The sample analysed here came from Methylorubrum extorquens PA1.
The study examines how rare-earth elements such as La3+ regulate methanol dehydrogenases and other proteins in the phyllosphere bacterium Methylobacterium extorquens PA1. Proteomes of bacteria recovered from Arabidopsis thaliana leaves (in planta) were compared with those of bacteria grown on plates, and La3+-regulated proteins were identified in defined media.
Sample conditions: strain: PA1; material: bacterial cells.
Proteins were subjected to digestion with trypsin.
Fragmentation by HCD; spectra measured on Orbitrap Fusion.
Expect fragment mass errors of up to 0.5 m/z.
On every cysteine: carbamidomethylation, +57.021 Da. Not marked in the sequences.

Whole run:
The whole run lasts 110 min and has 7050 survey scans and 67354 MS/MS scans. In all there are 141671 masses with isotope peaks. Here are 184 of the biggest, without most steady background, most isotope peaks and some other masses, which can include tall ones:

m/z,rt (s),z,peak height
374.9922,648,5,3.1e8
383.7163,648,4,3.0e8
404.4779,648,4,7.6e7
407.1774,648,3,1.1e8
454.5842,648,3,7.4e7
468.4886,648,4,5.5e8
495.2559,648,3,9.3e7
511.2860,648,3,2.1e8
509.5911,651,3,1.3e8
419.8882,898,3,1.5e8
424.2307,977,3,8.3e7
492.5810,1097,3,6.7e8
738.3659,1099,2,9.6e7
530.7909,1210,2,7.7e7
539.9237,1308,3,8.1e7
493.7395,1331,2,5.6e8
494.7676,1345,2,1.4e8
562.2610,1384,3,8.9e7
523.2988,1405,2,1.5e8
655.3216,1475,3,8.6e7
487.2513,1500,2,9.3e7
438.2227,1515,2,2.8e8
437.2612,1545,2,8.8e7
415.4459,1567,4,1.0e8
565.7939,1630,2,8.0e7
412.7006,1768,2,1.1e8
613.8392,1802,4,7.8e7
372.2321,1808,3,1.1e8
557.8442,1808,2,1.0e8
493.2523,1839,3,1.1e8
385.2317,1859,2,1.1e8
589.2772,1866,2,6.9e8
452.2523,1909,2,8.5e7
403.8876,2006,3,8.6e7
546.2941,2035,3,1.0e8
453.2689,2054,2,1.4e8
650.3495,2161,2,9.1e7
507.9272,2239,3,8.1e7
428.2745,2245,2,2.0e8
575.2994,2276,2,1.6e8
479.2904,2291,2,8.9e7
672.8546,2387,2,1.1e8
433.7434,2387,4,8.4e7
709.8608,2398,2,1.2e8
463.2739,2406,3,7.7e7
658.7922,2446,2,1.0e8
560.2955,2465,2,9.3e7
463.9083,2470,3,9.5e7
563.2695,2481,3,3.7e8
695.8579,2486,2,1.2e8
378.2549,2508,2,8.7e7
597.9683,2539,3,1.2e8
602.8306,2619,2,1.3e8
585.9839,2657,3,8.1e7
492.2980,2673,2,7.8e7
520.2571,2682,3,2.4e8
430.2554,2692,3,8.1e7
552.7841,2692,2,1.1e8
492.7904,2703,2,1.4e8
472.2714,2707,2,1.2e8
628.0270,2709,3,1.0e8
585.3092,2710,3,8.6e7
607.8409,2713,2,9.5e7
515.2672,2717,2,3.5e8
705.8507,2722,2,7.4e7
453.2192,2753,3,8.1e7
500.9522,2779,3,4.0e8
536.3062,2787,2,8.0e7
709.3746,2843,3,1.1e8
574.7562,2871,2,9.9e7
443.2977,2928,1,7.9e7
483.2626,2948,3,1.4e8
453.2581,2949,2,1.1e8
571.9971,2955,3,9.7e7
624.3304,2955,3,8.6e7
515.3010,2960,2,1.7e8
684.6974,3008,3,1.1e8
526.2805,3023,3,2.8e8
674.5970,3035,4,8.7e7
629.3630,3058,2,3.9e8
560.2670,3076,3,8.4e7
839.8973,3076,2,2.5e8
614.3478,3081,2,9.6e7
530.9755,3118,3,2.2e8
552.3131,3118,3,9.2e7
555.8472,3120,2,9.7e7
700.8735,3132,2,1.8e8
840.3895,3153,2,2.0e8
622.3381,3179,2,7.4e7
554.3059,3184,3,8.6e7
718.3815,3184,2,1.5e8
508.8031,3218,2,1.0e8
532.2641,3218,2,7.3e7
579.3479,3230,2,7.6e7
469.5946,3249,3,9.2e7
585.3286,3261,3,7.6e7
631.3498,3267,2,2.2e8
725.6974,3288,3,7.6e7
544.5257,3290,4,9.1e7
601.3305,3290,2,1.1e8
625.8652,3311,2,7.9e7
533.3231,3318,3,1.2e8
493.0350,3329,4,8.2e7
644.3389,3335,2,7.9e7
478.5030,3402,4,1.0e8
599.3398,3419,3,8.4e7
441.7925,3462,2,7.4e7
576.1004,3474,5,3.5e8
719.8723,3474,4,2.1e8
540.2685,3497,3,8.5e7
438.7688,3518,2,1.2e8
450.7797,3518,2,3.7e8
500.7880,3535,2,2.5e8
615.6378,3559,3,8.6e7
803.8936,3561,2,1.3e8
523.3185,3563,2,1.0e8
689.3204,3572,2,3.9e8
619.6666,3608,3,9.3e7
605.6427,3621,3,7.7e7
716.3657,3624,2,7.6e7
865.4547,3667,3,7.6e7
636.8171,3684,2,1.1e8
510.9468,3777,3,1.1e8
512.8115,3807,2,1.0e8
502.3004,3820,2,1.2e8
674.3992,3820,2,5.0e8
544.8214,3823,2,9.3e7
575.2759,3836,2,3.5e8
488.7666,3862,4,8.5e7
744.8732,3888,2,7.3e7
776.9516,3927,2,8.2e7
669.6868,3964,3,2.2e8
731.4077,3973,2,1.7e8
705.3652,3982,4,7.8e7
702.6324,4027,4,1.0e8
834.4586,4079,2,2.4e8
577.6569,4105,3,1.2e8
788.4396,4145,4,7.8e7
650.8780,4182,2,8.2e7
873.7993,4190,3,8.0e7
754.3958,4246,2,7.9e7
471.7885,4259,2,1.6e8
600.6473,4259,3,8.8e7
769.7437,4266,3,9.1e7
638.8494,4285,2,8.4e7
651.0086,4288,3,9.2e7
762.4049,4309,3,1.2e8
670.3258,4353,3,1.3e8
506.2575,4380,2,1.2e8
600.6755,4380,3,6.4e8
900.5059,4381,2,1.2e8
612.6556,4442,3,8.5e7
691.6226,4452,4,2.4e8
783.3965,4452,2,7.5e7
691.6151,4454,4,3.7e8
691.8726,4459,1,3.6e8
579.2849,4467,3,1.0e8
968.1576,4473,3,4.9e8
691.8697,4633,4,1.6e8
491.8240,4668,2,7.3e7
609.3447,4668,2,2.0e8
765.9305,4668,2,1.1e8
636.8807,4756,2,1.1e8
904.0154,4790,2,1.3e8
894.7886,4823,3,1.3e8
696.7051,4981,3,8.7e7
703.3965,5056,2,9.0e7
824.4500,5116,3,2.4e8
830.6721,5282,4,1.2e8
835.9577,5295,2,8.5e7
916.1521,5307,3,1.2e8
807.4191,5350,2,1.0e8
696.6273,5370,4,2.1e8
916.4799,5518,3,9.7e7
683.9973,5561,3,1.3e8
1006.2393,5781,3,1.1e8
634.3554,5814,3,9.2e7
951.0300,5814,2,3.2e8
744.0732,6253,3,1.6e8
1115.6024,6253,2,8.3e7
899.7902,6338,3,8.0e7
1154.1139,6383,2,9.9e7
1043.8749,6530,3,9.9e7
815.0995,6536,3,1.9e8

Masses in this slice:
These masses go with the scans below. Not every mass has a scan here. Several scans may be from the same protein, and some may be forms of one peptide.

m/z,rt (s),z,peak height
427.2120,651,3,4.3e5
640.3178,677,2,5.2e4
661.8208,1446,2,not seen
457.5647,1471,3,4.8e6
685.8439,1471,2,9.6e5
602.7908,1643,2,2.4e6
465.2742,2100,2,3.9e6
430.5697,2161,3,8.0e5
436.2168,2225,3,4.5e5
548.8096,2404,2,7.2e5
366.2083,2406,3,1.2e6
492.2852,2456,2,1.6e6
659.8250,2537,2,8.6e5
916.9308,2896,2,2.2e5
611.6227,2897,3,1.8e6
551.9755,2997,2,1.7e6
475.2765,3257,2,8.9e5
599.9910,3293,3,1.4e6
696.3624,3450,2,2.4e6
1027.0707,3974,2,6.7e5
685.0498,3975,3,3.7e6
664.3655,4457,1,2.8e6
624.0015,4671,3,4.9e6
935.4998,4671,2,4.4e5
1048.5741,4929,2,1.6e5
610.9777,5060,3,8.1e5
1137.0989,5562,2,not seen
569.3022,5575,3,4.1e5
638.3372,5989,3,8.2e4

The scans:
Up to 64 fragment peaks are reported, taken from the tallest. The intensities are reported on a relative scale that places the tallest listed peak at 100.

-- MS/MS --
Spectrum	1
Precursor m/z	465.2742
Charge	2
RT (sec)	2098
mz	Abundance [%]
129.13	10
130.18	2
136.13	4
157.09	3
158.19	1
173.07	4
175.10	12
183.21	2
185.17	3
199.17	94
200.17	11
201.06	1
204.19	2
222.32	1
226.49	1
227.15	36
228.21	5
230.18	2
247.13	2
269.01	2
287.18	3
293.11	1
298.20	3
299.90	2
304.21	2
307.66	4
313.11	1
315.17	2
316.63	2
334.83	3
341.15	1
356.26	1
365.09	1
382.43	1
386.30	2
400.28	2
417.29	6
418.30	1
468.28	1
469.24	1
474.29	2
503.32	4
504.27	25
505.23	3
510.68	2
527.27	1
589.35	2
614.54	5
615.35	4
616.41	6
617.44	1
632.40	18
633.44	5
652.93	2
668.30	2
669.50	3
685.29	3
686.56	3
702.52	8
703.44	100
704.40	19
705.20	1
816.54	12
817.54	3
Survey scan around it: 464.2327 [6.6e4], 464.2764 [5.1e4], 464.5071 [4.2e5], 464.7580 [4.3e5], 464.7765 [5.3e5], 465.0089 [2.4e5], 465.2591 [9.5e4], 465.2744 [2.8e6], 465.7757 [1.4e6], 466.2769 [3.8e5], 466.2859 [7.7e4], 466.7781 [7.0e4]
Peptide: LLAQSLER [99%]
Protein: 2-dehydropantoate 2-reductase (panE, A0A1S1P5D4, Methylorubrum extorquens)
Fragment ions: y1-H2O 157.09, y1 175.10, a2 199.17, b2 227.15, y2-NH3 287.18, b3 298.20, y2 304.21, y3 417.29, y3 isotope 418.30, y4 504.27, y4 isotope 505.23, y5 632.40, y5 isotope 633.44, y6-H2O 685.29, y6 703.44, y6 isotope 704.40, y7 816.54, y7 isotope 817.54

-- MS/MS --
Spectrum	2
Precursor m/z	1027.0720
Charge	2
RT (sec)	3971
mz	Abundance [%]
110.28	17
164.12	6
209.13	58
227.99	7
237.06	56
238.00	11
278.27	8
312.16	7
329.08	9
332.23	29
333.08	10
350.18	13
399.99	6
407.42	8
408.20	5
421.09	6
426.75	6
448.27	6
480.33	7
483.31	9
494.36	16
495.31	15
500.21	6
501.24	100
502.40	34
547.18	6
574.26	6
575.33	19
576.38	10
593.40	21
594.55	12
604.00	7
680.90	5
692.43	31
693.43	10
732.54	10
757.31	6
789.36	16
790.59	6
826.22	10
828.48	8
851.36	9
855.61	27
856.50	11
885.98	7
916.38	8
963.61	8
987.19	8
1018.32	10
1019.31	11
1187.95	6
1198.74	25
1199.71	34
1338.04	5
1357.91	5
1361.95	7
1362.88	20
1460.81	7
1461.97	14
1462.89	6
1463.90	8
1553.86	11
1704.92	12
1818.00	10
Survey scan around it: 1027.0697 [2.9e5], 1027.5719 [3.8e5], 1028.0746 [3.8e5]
Peptide: HVIGSVVYPATVLTDPGTVK [90%]
Protein: 2-dehydropantoate 2-reductase (panE, A0A1S1P5D4, Methylorubrum extorquens)
Fragment ions: a2 209.13, b2 237.06, b3-H2O 332.23, b3 350.18, b4 407.42, y5-H2O 483.31, b5 494.36, y5 501.24, y5 isotope 502.40, b6-H2O 575.33, b6 593.40, b7 692.43, b7 isotope 693.43, b8 855.61, b8 isotope 856.50, precursor-H2O++ 1018.32, y12 1198.74, y13 1361.95, y14 1460.81

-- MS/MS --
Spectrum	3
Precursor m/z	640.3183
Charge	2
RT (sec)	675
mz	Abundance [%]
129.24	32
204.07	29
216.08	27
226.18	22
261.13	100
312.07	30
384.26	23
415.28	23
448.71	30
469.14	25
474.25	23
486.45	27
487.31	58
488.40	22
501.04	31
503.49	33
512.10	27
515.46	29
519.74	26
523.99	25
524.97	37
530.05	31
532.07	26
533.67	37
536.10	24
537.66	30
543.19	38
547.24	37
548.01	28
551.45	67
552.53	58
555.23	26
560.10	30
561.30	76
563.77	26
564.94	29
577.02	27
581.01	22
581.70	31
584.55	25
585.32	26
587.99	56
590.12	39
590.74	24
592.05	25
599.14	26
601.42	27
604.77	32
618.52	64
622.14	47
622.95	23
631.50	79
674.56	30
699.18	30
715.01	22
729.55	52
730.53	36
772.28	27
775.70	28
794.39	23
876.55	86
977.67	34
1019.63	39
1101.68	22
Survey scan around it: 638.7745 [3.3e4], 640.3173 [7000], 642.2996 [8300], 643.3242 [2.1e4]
Peptide: TGGSTFKNPEGGK [99%]
Protein: UDP-N-acetylenolpyruvoylglucosamine reductase (murB, A9VWV7, Methylorubrum extorquens)
Fragment ions: y1-H2O 129.24, b3 216.08, y5 487.31, y5 isotope 488.40, b6 551.45, y12++ 590.12, y6 601.42, precursor-H2O++ 631.50, y7 729.55, y8 876.55, y9 977.67, b10 1019.63

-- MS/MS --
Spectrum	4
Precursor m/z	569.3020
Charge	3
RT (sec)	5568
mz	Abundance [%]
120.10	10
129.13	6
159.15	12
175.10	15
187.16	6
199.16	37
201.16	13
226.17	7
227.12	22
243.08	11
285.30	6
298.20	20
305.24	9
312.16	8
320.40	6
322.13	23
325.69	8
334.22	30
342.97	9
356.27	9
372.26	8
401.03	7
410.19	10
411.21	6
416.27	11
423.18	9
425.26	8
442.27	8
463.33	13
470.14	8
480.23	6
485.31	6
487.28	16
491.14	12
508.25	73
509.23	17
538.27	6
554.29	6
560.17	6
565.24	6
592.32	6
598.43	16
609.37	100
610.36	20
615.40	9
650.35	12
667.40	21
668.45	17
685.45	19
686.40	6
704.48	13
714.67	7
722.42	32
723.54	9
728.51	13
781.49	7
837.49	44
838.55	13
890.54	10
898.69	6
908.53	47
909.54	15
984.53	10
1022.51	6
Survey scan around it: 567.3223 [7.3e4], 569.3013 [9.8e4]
Peptide: LLENQSLADLTWFR [99%]
Protein: UDP-N-acetylenolpyruvoylglucosamine reductase (murB, A9VWV7, Methylorubrum extorquens)
Fragment ions: imm. F 120.10, imm. W 159.15, y1 175.10, a2 199.16, b2 227.12, y2-NH3 or y4++ 305.24, y2 322.13, b3 356.27, a4 442.27, b4 470.14, y3 508.25, y3 isotope 509.23, y4-NH3 592.32, b5 598.43, y4 609.37, y4 isotope 610.36, b6 685.45, b6 isotope 686.40, y5-H2O 704.48, y5 722.42, y5 isotope 723.54, b7-NH3 781.49, y6 837.49, y6 isotope 838.55, y7 908.53, y7 isotope 909.54, b9 984.53

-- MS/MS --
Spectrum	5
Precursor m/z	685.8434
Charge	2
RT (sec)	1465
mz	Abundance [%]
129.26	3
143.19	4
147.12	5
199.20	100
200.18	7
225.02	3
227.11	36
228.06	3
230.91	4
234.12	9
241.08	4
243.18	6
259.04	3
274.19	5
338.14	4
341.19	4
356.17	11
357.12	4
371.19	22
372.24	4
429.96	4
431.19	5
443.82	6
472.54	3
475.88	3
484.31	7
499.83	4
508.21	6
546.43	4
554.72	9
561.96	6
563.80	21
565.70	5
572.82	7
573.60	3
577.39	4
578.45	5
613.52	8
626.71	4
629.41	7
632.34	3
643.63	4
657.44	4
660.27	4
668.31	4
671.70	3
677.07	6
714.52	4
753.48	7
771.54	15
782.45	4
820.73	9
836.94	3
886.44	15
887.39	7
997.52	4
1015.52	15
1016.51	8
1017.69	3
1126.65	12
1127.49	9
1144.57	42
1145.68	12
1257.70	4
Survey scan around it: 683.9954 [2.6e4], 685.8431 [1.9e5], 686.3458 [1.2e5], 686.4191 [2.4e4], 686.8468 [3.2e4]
Peptide: LIEEDGTEIHSK [99%]
Protein: 2-dehydropantoate 2-reductase (panE, A0A1S1P5D4, Methylorubrum extorquens)
Fragment ions: y1 147.12, a2 199.20, b2 227.11, y2 234.12, b3-H2O 338.14, b3 356.17, y3 371.19, y3 isotope 372.24, y8++ 443.82, y4 484.31, y9++ 508.21, y10-H2O++ 563.80, y10++ 572.82, y5 613.52, b6 657.44, y6 714.52, y7-H2O 753.48, y7 771.54, y8 886.44, b8 887.39, y9-H2O 997.52, y9 1015.52, y9 isotope 1016.51, y10 1144.57, y10 isotope 1145.68, y11 1257.70

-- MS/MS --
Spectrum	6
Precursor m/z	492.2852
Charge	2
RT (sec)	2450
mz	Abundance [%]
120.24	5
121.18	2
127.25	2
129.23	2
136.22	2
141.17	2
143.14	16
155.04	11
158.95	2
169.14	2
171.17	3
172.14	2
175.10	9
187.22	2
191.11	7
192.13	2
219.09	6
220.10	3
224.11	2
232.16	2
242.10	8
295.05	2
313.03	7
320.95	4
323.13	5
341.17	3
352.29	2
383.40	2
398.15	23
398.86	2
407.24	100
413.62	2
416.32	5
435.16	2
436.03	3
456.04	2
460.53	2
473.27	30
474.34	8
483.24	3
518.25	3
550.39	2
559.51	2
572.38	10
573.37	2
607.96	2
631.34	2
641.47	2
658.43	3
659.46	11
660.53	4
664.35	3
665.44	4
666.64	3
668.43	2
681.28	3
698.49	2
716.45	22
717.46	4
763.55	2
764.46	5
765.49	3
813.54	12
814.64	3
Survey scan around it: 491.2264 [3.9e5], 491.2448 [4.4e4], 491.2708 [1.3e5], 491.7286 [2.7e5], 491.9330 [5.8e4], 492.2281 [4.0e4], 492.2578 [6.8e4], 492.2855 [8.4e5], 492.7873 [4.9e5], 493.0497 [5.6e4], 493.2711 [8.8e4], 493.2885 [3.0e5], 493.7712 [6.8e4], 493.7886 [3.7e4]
Peptide: GIPGSVGGALR [99%]
Protein: UDP-N-acetylenolpyruvoylglucosamine reductase (murB, A9VWV7, Methylorubrum extorquens)
Fragment ions: a2 143.14, b2 171.17, y1 175.10, y4-H2O or y9-H2O++ 398.15, y9++ 407.24, y4 416.32, y5 473.27, y5 isotope 474.34, y6 572.38, y6 isotope 573.37, y7 659.46, y7 isotope 660.53, a9 668.43, y8-H2O 698.49, y8 716.45, y8 isotope 717.46, y9 813.54, y9 isotope 814.64

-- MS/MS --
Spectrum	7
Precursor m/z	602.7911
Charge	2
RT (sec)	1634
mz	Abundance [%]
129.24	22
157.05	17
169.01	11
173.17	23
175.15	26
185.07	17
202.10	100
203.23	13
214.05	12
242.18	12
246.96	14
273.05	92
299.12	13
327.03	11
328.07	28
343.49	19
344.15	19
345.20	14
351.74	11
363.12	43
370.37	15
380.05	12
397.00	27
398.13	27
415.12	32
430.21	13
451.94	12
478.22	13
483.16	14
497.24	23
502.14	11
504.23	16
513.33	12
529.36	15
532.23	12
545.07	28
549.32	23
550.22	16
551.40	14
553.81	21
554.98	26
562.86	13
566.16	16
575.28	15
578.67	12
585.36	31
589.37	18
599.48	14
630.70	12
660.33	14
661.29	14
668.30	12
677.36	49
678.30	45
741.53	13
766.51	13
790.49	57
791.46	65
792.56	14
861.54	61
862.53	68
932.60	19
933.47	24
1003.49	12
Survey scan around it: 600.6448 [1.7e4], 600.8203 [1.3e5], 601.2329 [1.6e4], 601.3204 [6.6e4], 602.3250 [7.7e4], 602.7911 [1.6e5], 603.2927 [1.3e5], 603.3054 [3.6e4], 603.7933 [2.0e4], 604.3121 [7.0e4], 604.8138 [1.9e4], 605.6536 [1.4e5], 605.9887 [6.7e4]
Peptide: SNAAAIQADGMR [99%]
Protein: 2-dehydropantoate 2-reductase (panE, A0A1S1P5D4, Methylorubrum extorquens)
Fragment ions: y1-H2O 157.05, y1 175.15, b2-NH3 185.07, b2 202.10, b3 273.05, b4-NH3 327.03, b4 344.15, y3 363.12, b5-NH3 398.13, b5 415.12, y4 478.22, y5-NH3 532.23, y5 549.32, y6-NH3 660.33, y6 677.36, y7 790.49, y8 861.54, y9 932.60, y10 1003.49

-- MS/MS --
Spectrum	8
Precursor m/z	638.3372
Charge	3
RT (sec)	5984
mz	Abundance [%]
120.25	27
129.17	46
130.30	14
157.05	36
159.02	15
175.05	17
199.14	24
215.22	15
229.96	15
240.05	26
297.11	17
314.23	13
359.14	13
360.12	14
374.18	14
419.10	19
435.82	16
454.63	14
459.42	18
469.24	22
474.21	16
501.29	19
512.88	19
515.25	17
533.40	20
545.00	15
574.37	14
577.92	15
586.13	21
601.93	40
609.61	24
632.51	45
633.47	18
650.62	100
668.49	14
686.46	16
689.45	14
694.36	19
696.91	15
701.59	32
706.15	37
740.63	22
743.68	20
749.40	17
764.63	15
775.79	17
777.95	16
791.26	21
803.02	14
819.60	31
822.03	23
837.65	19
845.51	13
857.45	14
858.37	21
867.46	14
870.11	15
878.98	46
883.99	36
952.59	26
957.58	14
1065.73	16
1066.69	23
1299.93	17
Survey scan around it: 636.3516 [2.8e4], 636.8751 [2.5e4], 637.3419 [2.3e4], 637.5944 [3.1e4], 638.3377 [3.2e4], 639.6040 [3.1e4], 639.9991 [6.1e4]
Peptide: (carb)-LTGTPTPHIDTVFALMR [90%]
Protein: 2-dehydropantoate 2-reductase (panE, A0A1S1P5D4, Methylorubrum extorquens)
Fragment ions: imm. F 120.25, a1 129.17, b1 157.05, y1 175.05, b2-H2O 240.05, b3-H2O 297.11, y3 419.10, y9++ 533.40, y10++ 601.93, precursor-H2O+++ 632.51, y11++ 650.62, y13++ 749.40, y15-H2O++ or y7-H2O 819.60, y7 837.65, b16++ or y16-H2O++ 870.11, y16++ 878.98, y8 952.59, y9 1065.73

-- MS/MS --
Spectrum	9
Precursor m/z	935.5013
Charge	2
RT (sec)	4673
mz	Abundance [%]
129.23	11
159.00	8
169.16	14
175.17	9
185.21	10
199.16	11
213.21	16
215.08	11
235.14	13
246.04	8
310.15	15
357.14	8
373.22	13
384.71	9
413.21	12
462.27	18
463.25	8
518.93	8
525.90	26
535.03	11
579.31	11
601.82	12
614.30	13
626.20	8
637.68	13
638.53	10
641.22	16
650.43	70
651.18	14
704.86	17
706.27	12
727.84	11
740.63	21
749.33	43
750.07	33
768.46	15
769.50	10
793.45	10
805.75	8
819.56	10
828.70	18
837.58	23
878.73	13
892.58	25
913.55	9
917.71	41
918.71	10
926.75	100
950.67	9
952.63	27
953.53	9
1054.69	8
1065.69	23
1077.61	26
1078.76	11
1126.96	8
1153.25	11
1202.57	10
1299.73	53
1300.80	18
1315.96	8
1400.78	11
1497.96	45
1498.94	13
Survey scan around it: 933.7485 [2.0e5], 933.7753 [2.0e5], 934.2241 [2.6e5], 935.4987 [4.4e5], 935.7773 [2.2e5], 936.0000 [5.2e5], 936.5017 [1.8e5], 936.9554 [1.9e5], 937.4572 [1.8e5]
Relative to scan 8, this peptide measures about 43.00 Da lighter. The peaks in common include that scan's y1, y7, y8, y9, y10++ and y13++.
Peptide: LTGTPTPHIDTVFALMR [99%]
Protein: 2-dehydropantoate 2-reductase (panE, A0A1S1P5D4, Methylorubrum extorquens)
Fragment ions: y1 175.17, b4 373.22, y10++ 601.82, b7-H2O or y11++ 650.43, y13++ 749.33, y7-H2O or y15-H2O++ 819.56, y15++ 828.70, y7 837.58, precursor-H2O++ 926.75, y8 952.63, y8 isotope 953.53, y9 1065.69, y11 1299.73, y11 isotope 1300.80, y12 1400.78, y13 1497.96, y13 isotope 1498.94

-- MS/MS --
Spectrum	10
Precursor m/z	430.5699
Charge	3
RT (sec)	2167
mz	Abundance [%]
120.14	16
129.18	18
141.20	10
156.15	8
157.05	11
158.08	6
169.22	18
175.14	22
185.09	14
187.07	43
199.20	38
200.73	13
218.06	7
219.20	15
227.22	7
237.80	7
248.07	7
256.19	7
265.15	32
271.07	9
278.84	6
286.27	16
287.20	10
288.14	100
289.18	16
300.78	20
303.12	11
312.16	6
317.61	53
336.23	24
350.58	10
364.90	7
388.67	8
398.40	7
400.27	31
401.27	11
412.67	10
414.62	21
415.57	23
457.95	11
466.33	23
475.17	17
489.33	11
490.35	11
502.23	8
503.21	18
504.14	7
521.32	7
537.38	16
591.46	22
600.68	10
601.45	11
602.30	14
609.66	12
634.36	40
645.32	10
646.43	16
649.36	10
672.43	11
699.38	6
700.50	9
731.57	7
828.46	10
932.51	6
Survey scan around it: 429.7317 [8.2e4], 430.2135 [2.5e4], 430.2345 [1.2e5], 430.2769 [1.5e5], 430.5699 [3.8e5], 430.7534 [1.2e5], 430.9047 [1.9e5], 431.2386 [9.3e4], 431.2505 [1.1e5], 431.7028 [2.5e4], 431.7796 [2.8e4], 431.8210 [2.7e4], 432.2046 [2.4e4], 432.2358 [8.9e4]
Peptide: AGFRAPVTSDIR [85%]; alternatively something else [15%]
Protein: 2-dehydropantoate 2-reductase (panE, A0A1S1P5D4, Methylorubrum extorquens)
Fragment ions: imm. F 120.14, b2 129.18, y1-H2O 157.05, y1 175.14, a3 248.07, y2 288.14, b6++ 300.78, b7++ 350.58, b5 503.21, b5 isotope 504.14, y5 591.46, b7 699.38

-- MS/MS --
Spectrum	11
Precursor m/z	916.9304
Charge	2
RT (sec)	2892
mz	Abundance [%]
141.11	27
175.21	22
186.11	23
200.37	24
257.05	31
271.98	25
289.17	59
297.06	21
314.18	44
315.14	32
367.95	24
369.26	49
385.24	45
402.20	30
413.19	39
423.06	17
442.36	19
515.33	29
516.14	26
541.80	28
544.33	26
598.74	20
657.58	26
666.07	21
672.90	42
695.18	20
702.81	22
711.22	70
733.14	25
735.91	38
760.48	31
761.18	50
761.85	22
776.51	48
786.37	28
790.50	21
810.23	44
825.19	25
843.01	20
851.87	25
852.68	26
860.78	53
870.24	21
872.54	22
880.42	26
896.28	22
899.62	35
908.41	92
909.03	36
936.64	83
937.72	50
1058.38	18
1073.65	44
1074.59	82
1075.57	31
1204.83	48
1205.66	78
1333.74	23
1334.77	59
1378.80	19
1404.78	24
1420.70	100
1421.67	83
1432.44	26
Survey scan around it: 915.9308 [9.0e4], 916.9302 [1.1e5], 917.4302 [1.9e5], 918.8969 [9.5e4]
Peptide: GGAQVSEMHCNFLINR [99%]
Protein: UDP-N-acetylenolpyruvoylglucosamine reductase (murB, A9VWV7, Methylorubrum extorquens)
Fragment ions: y1 175.21, b3 186.11, y2 289.17, b4-NH3 297.06, b4 314.18, a5 or y3-NH3 385.24, y3 402.20, b5 413.19, y4 515.33, y11++ 711.22, b8 or y12++ 760.48, y6 776.51, b9-NH3 880.42, precursor-H2O++ 908.41, y7 936.64, y7 isotope 937.72, y8 1073.65, y9 1204.83, y10 1333.74, y11 1420.70, y11 isotope 1421.67

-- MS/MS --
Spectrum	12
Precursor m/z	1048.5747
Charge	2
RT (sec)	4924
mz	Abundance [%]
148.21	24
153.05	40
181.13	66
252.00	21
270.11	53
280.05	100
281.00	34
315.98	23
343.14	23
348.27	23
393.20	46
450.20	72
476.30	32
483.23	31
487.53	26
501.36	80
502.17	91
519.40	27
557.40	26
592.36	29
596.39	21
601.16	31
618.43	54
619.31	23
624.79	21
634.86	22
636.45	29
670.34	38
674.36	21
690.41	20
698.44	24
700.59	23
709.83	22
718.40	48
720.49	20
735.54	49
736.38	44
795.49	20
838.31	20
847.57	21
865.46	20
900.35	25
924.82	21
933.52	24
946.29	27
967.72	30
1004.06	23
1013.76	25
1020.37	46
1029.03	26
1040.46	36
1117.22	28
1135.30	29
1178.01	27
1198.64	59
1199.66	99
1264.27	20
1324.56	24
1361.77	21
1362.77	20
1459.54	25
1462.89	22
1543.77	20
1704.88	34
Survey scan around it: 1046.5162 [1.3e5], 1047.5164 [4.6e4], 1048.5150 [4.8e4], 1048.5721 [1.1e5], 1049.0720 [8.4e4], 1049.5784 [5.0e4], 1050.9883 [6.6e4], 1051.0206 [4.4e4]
Peptide: (carb)-HVIGSVVYPATVLTDPGTVK [40%]; alternatively something else [60%]
Protein: 2-dehydropantoate 2-reductase (panE, A0A1S1P5D4, Methylorubrum extorquens), if the peptide is right
Fragment ions: a1 153.05, b1 181.13, a2 252.00, b2 280.05, b3 393.20, b4 450.20, y5 501.36, b5-H2O 519.40, b6-H2O 618.43, b6-H2O isotope 619.31, b6 636.45, b13++ 690.41, b7 735.54, a9 967.72, precursor-NH3++ 1040.46, y12 1198.64, y13 1361.77, y13 isotope 1362.77, b14-H2O 1462.89

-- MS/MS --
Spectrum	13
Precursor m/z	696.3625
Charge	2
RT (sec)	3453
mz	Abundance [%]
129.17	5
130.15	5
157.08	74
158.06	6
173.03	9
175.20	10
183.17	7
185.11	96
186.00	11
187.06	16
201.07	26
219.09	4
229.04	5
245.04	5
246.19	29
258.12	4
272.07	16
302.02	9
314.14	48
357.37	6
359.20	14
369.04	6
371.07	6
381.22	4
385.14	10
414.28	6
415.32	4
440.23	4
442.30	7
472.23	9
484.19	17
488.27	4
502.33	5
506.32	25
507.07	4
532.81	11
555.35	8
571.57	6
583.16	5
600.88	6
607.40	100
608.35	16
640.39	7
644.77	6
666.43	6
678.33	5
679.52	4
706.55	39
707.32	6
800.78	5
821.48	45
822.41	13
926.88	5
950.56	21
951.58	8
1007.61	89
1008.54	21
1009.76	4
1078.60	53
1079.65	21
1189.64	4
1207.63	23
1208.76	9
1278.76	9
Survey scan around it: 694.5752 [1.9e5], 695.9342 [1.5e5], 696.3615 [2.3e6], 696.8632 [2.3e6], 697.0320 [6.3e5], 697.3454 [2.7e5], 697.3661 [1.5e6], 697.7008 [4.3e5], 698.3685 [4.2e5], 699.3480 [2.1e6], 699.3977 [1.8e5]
Peptide: LAEAGEDVTFIAR [99%]
Protein: 2-dehydropantoate 2-reductase (panE, A0A1S1P5D4, Methylorubrum extorquens)
Fragment ions: a2 157.08, y1 175.20, b2 185.11, y2 246.19, b3 314.14, a4 357.37, y3 359.20, b4 385.14, a5 414.28, b5 442.30, y4-H2O 488.27, y4 506.32, y5 607.40, y5 isotope 608.35, y6 706.55, y7 821.48, y7 isotope 822.41, y8 950.56, y8 isotope 951.58, y9 1007.61, y9 isotope 1008.54, y10 1078.60, y10 isotope 1079.65, y11 1207.63, y11 isotope 1208.76, y12 1278.76

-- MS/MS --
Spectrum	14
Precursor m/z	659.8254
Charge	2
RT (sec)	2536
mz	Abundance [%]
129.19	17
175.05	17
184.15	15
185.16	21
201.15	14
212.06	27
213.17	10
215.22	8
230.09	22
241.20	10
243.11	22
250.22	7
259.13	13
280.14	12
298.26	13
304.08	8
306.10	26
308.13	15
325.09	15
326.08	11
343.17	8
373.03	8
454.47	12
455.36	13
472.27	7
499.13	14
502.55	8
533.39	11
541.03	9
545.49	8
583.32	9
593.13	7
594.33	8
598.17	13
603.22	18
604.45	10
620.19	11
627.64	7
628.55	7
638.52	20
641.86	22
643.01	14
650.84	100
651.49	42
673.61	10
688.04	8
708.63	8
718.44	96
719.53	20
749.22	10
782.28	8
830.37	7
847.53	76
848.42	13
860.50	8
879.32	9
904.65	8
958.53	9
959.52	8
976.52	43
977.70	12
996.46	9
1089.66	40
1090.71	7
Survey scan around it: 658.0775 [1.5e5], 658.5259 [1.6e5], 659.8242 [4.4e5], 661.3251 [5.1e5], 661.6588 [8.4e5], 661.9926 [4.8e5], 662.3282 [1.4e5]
Peptide: QTLEEGGANLMR [99%]
Protein: Poly(3-hydroxyalkanoate) polymerase (phaC, P52070, Methylorubrum extorquens)
Fragment ions: y1 175.05, b2-H2O 212.06, b2 230.09, y2 306.10, b3 343.17, b4-NH3 455.36, b4 472.27, y4 533.39, y10++ 545.49, b5-H2O 583.32, precursor-H2O++ 650.84, y7 718.44, y7 isotope 719.53, y8-NH3 830.37, y8 847.53, y8 isotope 848.42, y9-H2O 958.53, y9 976.52, y9 isotope 977.70, b10-NH3 996.46, y10 1089.66, y10 isotope 1090.71

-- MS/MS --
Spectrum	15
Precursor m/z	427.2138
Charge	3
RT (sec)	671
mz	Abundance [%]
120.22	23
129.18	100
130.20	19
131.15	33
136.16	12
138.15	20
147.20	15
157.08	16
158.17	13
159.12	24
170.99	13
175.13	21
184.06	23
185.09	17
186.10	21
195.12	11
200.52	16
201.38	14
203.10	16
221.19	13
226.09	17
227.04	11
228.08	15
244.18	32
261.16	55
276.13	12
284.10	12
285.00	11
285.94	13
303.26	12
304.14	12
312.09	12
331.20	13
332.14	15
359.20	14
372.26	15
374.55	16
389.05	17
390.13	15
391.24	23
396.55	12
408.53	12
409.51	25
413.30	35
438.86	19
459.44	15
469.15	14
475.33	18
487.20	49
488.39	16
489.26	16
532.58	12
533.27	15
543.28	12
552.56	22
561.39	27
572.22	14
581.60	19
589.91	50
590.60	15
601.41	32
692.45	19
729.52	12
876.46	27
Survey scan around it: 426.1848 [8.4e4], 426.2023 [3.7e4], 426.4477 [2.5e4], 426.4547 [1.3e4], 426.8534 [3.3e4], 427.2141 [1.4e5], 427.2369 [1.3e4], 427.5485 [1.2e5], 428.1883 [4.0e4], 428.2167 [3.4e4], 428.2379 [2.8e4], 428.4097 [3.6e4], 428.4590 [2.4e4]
The same neutral mass as scan 3, at another charge and at about the same time. The peaks in common include that scan's y5, y6, y8 and y12++.
Peptide: TGGSTFKNPEGGK [99%]
Protein: UDP-N-acetylenolpyruvoylglucosamine reductase (murB, A9VWV7, Methylorubrum extorquens)
Fragment ions: imm. F 120.22, y1-H2O 129.18, a2 or y3++ 131.15, y1 147.20, b2 159.12, y2-H2O 186.10, y5++ or y7+++ 244.18, y3 261.16, b6++ 276.13, y8++ 438.86, y5 487.20, y5 isotope 488.39, b6-H2O or y10++ 533.27, y11++ 561.39, y12++ 589.91, y6 601.41, y8 876.46

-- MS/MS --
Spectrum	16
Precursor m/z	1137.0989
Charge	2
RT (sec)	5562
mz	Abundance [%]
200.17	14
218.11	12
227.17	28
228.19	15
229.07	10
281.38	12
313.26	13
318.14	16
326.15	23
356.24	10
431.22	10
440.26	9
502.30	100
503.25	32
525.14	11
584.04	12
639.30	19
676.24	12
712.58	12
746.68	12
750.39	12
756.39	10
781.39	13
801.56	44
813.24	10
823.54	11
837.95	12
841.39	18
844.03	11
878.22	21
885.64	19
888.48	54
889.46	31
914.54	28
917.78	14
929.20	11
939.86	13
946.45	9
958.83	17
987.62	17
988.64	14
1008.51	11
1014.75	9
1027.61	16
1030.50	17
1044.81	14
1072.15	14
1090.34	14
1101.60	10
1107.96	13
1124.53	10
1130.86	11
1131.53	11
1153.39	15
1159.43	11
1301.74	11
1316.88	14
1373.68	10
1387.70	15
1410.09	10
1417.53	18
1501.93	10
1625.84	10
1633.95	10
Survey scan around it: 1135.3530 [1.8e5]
Peptide: none found

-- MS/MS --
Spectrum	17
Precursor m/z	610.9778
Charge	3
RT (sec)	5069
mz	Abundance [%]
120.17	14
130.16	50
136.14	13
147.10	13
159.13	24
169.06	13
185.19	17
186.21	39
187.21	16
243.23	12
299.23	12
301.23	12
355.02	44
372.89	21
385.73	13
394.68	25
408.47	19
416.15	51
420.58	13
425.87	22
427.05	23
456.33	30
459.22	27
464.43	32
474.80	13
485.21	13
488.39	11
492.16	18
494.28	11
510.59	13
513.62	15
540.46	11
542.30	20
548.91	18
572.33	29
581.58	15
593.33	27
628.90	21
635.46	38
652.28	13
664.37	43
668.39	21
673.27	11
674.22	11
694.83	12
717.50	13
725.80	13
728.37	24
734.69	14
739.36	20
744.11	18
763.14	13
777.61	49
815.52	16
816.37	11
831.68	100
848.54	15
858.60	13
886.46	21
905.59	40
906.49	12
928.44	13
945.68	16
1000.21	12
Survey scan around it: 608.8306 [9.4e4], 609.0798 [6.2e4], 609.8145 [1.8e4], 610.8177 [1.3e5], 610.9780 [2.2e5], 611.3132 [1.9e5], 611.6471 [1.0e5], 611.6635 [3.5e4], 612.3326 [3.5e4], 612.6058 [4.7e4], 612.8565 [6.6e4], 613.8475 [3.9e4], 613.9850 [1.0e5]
Peptide: FAHADWSANPVFDLIK [99%]
Protein: Poly(3-hydroxyalkanoate) polymerase (phaC, P52070, Methylorubrum extorquens)
Fragment ions: imm. F 120.17, y1-NH3 130.16, y1 147.10, imm. W 159.13, y2-NH3 243.23, b7++ 408.47, y8-H2O++ 464.43, y4 488.39, b10-H2O++ 540.46, b5 542.30, y5 635.46, y6-NH3 717.50, b6 728.37, b14-H2O++ 777.61, b7 815.52, b7 isotope 816.37, y7 831.68, b8 886.46, y8 945.68

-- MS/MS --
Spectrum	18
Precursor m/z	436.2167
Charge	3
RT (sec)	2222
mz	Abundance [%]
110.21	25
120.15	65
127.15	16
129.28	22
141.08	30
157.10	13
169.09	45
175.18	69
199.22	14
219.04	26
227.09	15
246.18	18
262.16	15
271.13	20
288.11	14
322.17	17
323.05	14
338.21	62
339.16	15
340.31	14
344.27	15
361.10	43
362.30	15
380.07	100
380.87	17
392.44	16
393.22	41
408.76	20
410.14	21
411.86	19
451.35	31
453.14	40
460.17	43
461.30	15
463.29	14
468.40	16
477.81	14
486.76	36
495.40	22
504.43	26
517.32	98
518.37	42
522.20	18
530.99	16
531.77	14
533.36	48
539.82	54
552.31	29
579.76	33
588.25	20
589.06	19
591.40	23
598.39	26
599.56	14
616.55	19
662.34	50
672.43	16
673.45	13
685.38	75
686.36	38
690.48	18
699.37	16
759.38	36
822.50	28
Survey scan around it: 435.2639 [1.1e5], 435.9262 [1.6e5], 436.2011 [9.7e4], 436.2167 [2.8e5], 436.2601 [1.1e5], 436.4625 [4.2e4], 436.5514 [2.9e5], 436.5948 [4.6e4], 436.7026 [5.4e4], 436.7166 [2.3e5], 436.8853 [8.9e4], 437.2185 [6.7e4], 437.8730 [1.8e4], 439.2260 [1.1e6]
Peptide: MPAANHSFYLR [99%]
Protein: Poly(3-hydroxyalkanoate) polymerase (phaC, P52070, Methylorubrum extorquens)
Fragment ions: imm. H 110.21, imm. F 120.15, y1 175.18, y2 288.11, y6++ 411.86, y3 451.35, y8++ 504.43, y9++ 539.82, y4 598.39, y5 685.38, y5 isotope 686.36, y6 822.50

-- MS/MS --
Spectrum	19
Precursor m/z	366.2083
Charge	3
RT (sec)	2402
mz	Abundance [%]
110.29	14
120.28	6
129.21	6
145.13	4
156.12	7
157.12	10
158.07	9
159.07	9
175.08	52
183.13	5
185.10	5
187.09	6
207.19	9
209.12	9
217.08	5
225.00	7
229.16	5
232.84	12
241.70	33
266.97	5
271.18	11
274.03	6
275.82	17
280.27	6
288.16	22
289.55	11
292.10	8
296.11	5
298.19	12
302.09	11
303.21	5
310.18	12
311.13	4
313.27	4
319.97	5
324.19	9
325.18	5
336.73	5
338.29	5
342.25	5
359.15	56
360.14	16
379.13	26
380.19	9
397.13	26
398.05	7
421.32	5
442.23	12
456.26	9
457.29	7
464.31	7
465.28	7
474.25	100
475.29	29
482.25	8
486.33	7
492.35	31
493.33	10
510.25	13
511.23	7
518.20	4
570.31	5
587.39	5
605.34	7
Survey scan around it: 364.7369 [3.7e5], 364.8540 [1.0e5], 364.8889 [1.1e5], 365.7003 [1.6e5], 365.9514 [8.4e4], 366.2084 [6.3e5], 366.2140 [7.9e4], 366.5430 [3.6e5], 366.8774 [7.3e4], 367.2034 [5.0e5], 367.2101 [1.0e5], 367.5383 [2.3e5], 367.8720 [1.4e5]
Peptide: TAHSLIDAIR [99%]
Protein: UDP-N-acetylenolpyruvoylglucosamine reductase (murB, A9VWV7, Methylorubrum extorquens)
Fragment ions: y1-H2O 157.12, y1 175.08, y2-NH3 271.18, y2 288.16, b3-H2O 292.10, b3 310.18, y3 359.15, y3 isotope 360.14, b4-H2O 379.13, b4-H2O isotope 380.19, b4 397.13, b4 isotope 398.05, y4-H2O 456.26, y4 474.25, y4 isotope 475.29, b5 510.25, y5 587.39, b6-H2O 605.34

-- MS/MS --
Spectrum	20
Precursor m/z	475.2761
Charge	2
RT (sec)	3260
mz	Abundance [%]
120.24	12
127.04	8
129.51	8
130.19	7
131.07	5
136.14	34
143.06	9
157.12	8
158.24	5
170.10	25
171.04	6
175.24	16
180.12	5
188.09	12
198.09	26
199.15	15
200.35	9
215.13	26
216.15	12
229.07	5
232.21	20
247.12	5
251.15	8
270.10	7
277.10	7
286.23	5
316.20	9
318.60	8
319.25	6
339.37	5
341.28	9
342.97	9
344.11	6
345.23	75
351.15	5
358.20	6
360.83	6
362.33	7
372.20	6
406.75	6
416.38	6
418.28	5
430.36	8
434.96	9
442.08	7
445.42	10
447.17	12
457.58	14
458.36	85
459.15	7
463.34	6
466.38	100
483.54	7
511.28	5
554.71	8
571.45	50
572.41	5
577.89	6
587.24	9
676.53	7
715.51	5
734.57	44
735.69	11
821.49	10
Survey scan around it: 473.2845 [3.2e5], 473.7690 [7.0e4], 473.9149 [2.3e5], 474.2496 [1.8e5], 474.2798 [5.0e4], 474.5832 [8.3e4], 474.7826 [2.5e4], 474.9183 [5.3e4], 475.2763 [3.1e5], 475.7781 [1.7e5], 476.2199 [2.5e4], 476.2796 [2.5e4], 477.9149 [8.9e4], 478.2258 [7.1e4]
Peptide: QSYLLLGR [99%]
Protein: Poly(3-hydroxyalkanoate) polymerase (phaC, P52070, Methylorubrum extorquens)
Fragment ions: imm. Y 136.14, y1-H2O 157.12, y1 175.24, a2 188.09, b2-H2O 198.09, y2-NH3 215.13, b2 216.15, y2 232.21, y5++ 286.23, y3 345.23, a3 351.15, b3-NH3 362.33, y4 458.36, precursor-H2O++ 466.38, y5 571.45, y5 isotope 572.41, y6 734.57, y6 isotope 735.69, y7 821.49

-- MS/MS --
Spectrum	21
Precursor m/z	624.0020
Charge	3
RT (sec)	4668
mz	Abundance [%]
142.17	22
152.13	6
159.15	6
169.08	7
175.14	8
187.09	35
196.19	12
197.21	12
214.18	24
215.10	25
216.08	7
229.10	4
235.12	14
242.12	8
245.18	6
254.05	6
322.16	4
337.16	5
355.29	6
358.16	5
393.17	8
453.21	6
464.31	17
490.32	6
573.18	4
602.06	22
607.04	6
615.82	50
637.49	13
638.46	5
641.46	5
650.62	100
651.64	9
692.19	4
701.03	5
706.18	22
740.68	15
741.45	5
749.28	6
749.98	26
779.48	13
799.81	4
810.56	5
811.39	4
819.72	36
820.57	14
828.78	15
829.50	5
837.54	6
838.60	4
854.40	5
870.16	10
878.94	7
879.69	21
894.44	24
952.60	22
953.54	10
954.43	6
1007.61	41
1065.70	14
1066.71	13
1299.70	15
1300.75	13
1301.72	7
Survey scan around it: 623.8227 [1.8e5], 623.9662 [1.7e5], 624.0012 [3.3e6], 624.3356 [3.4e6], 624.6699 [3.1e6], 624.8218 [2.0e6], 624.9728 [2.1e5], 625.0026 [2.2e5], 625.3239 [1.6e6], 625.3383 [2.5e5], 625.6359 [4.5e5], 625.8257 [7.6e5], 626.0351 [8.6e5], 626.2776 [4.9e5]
Same neutral mass as scan 9, in a different charge state and at about the same time. Shared peaks include scan 9's y1, y7, y8, y9, y10++, y11 and y15++.
Peptide: LTGTPTPHIDTVFALMR [99%]
Protein: 2-dehydropantoate 2-reductase (panE, A0A1S1P5D4, Methylorubrum extorquens)
Fragment ions: y1 175.14, a2 187.09, b2-H2O 197.21, b2 215.10, b4-H2O 355.29, y4 490.32, y10++ 602.06, y5 637.49, y5 isotope 638.46, y11-H2O++ 641.46, y11++ 650.62, y12++ 701.03, y13-H2O++ 740.68, y15-H2O++ 819.72, y15++ 828.78, y7 837.54, y7 isotope 838.60, y16-H2O++ 870.16, y16++ 878.94, y8 952.60, y8 isotope 953.54, y9 1065.70, y11 1299.70, y11 isotope 1300.75

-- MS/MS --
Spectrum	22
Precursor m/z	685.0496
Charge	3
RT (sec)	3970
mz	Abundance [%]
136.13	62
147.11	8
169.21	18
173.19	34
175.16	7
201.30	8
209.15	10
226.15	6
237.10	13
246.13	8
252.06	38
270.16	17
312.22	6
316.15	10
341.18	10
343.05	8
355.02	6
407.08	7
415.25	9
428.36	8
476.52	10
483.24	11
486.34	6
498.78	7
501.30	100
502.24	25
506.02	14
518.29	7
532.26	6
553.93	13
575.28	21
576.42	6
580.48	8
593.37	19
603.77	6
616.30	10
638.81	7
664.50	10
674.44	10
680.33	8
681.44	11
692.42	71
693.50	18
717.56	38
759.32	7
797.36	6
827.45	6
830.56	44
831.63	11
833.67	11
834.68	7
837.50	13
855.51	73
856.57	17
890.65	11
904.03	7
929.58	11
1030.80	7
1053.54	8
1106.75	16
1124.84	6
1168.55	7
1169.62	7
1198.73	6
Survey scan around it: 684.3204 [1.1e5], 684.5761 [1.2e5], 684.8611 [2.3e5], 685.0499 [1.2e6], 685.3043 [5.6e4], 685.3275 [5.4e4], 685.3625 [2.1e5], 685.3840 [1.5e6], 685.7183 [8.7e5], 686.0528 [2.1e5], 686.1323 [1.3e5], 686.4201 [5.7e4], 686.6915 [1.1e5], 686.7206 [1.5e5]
Same neutral mass as scan 2, in a different charge state and at about the same time. Recurring here: scan 2's b2, b6, b7, b8, y5 and y12.
Peptide: HVIGSVVYPATVLTDPGTVK [99%]
Protein: 2-dehydropantoate 2-reductase (panE, A0A1S1P5D4, Methylorubrum extorquens)
Fragment ions: imm. Y 136.13, y1 147.11, a2 209.15, b2 237.10, y2 246.13, b8++ 428.36, y5-H2O 483.24, y5 501.30, y5 isotope 502.24, b11-H2O++ 553.93, b6-H2O 575.28, b6-H2O isotope 576.42, b6 593.37, y6 616.30, b7-H2O 674.44, y13++ 681.44, b7 692.42, b7 isotope 693.50, y7 717.56, y8 830.56, y8 isotope 831.63, b8-H2O 837.50, b8 855.51, b8 isotope 856.57, y9 929.58, y12 1198.73

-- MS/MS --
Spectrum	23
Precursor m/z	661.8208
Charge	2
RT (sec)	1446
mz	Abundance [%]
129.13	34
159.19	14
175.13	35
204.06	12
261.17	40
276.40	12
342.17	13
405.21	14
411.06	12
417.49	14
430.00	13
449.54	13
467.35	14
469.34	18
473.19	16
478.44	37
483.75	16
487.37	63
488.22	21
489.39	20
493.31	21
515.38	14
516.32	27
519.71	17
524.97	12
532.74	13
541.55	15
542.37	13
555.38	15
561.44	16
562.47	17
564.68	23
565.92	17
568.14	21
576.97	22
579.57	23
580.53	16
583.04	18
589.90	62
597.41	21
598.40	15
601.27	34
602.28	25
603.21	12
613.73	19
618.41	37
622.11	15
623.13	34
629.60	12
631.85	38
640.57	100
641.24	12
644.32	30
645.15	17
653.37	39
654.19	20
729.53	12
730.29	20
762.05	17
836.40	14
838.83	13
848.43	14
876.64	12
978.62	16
Compared with scan 3, the neutral mass is about 43.00 Da heavier. The peaks in common include scan 3's y5, y6, y7, y8 and y12++.
Peptide: (carb)-TGGSTFKNPEGGK [75%]; alternatively something else [25%]
Protein: UDP-N-acetylenolpyruvoylglucosamine reductase (murB, A9VWV7, Methylorubrum extorquens), if the peptide is right
Fragment ions: y1-H2O 129.13, y2 204.06, y3 261.17, y5-H2O 469.34, y5 487.37, y5 isotope 488.22, y10++ 532.74, y11++ 561.44, y12++ 589.90, y6 601.27, y7 729.53, b8 836.40, y8 876.64

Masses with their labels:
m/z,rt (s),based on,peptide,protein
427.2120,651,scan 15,TGGSTFKNPEGGK,murB
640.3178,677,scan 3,TGGSTFKNPEGGK,murB
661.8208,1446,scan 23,(carb)-TGGSTFKNPEGGK (uncertain),"murB, if the peptide is right"
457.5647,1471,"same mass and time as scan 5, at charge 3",LIEEDGTEIHSK,panE
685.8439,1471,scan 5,LIEEDGTEIHSK,panE
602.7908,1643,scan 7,SNAAAIQADGMR,panE
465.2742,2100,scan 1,LLAQSLER,panE
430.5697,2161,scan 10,AGFRAPVTSDIR,panE
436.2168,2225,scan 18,MPAANHSFYLR,phaC
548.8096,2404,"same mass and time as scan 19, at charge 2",TAHSLIDAIR,murB
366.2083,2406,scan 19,TAHSLIDAIR,murB
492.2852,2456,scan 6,GIPGSVGGALR,murB
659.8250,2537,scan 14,QTLEEGGANLMR,phaC
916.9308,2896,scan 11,GGAQVSEMHCNFLINR,murB
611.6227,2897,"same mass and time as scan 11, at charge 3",GGAQVSEMHCNFLINR,murB
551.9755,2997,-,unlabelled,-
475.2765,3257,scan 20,QSYLLLGR,phaC
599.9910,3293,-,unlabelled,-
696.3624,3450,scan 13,LAEAGEDVTFIAR,panE
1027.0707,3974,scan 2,HVIGSVVYPATVLTDPGTVK,panE
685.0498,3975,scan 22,HVIGSVVYPATVLTDPGTVK,panE
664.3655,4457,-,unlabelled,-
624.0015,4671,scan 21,LTGTPTPHIDTVFALMR,panE
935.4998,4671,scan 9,LTGTPTPHIDTVFALMR,panE
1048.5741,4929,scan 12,(carb)-HVIGSVVYPATVLTDPGTVK (only a guess),"panE, if the peptide is right"
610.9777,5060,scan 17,FAHADWSANPVFDLIK,phaC
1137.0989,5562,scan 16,unlabelled,-
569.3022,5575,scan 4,LLENQSLADLTWFR,murB
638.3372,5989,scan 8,(carb)-LTGTPTPHIDTVFALMR,panE

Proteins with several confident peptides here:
- Scans 1, 2, 5, 7, 8, 9, 10, 13, 21 and 22: 7 peptides of 2-dehydropantoate 2-reductase (panE, A0A1S1P5D4, Methylorubrum extorquens). These scans cover residues 19-55, 140-159, 189-200 and 301-325 of its 335 residues. Scan 12 may belong here too.
- Scans 3, 4, 6, 11, 15 and 19: 5 peptides of UDP-N-acetylenolpyruvoylglucosamine reductase (murB, A9VWV7, Methylorubrum extorquens). These scans cover residues 2-11, 21-34, 130-140, 225-237 and 253-268 of its 309 residues. Scan 23 may belong here too.
- Scans 14, 17, 18 and 20: 4 peptides of Poly(3-hydroxyalkanoate) polymerase (phaC, P52070, Methylorubrum extorquens). These scans cover residues 119-142, 188-199 and 449-459 of its 605 residues.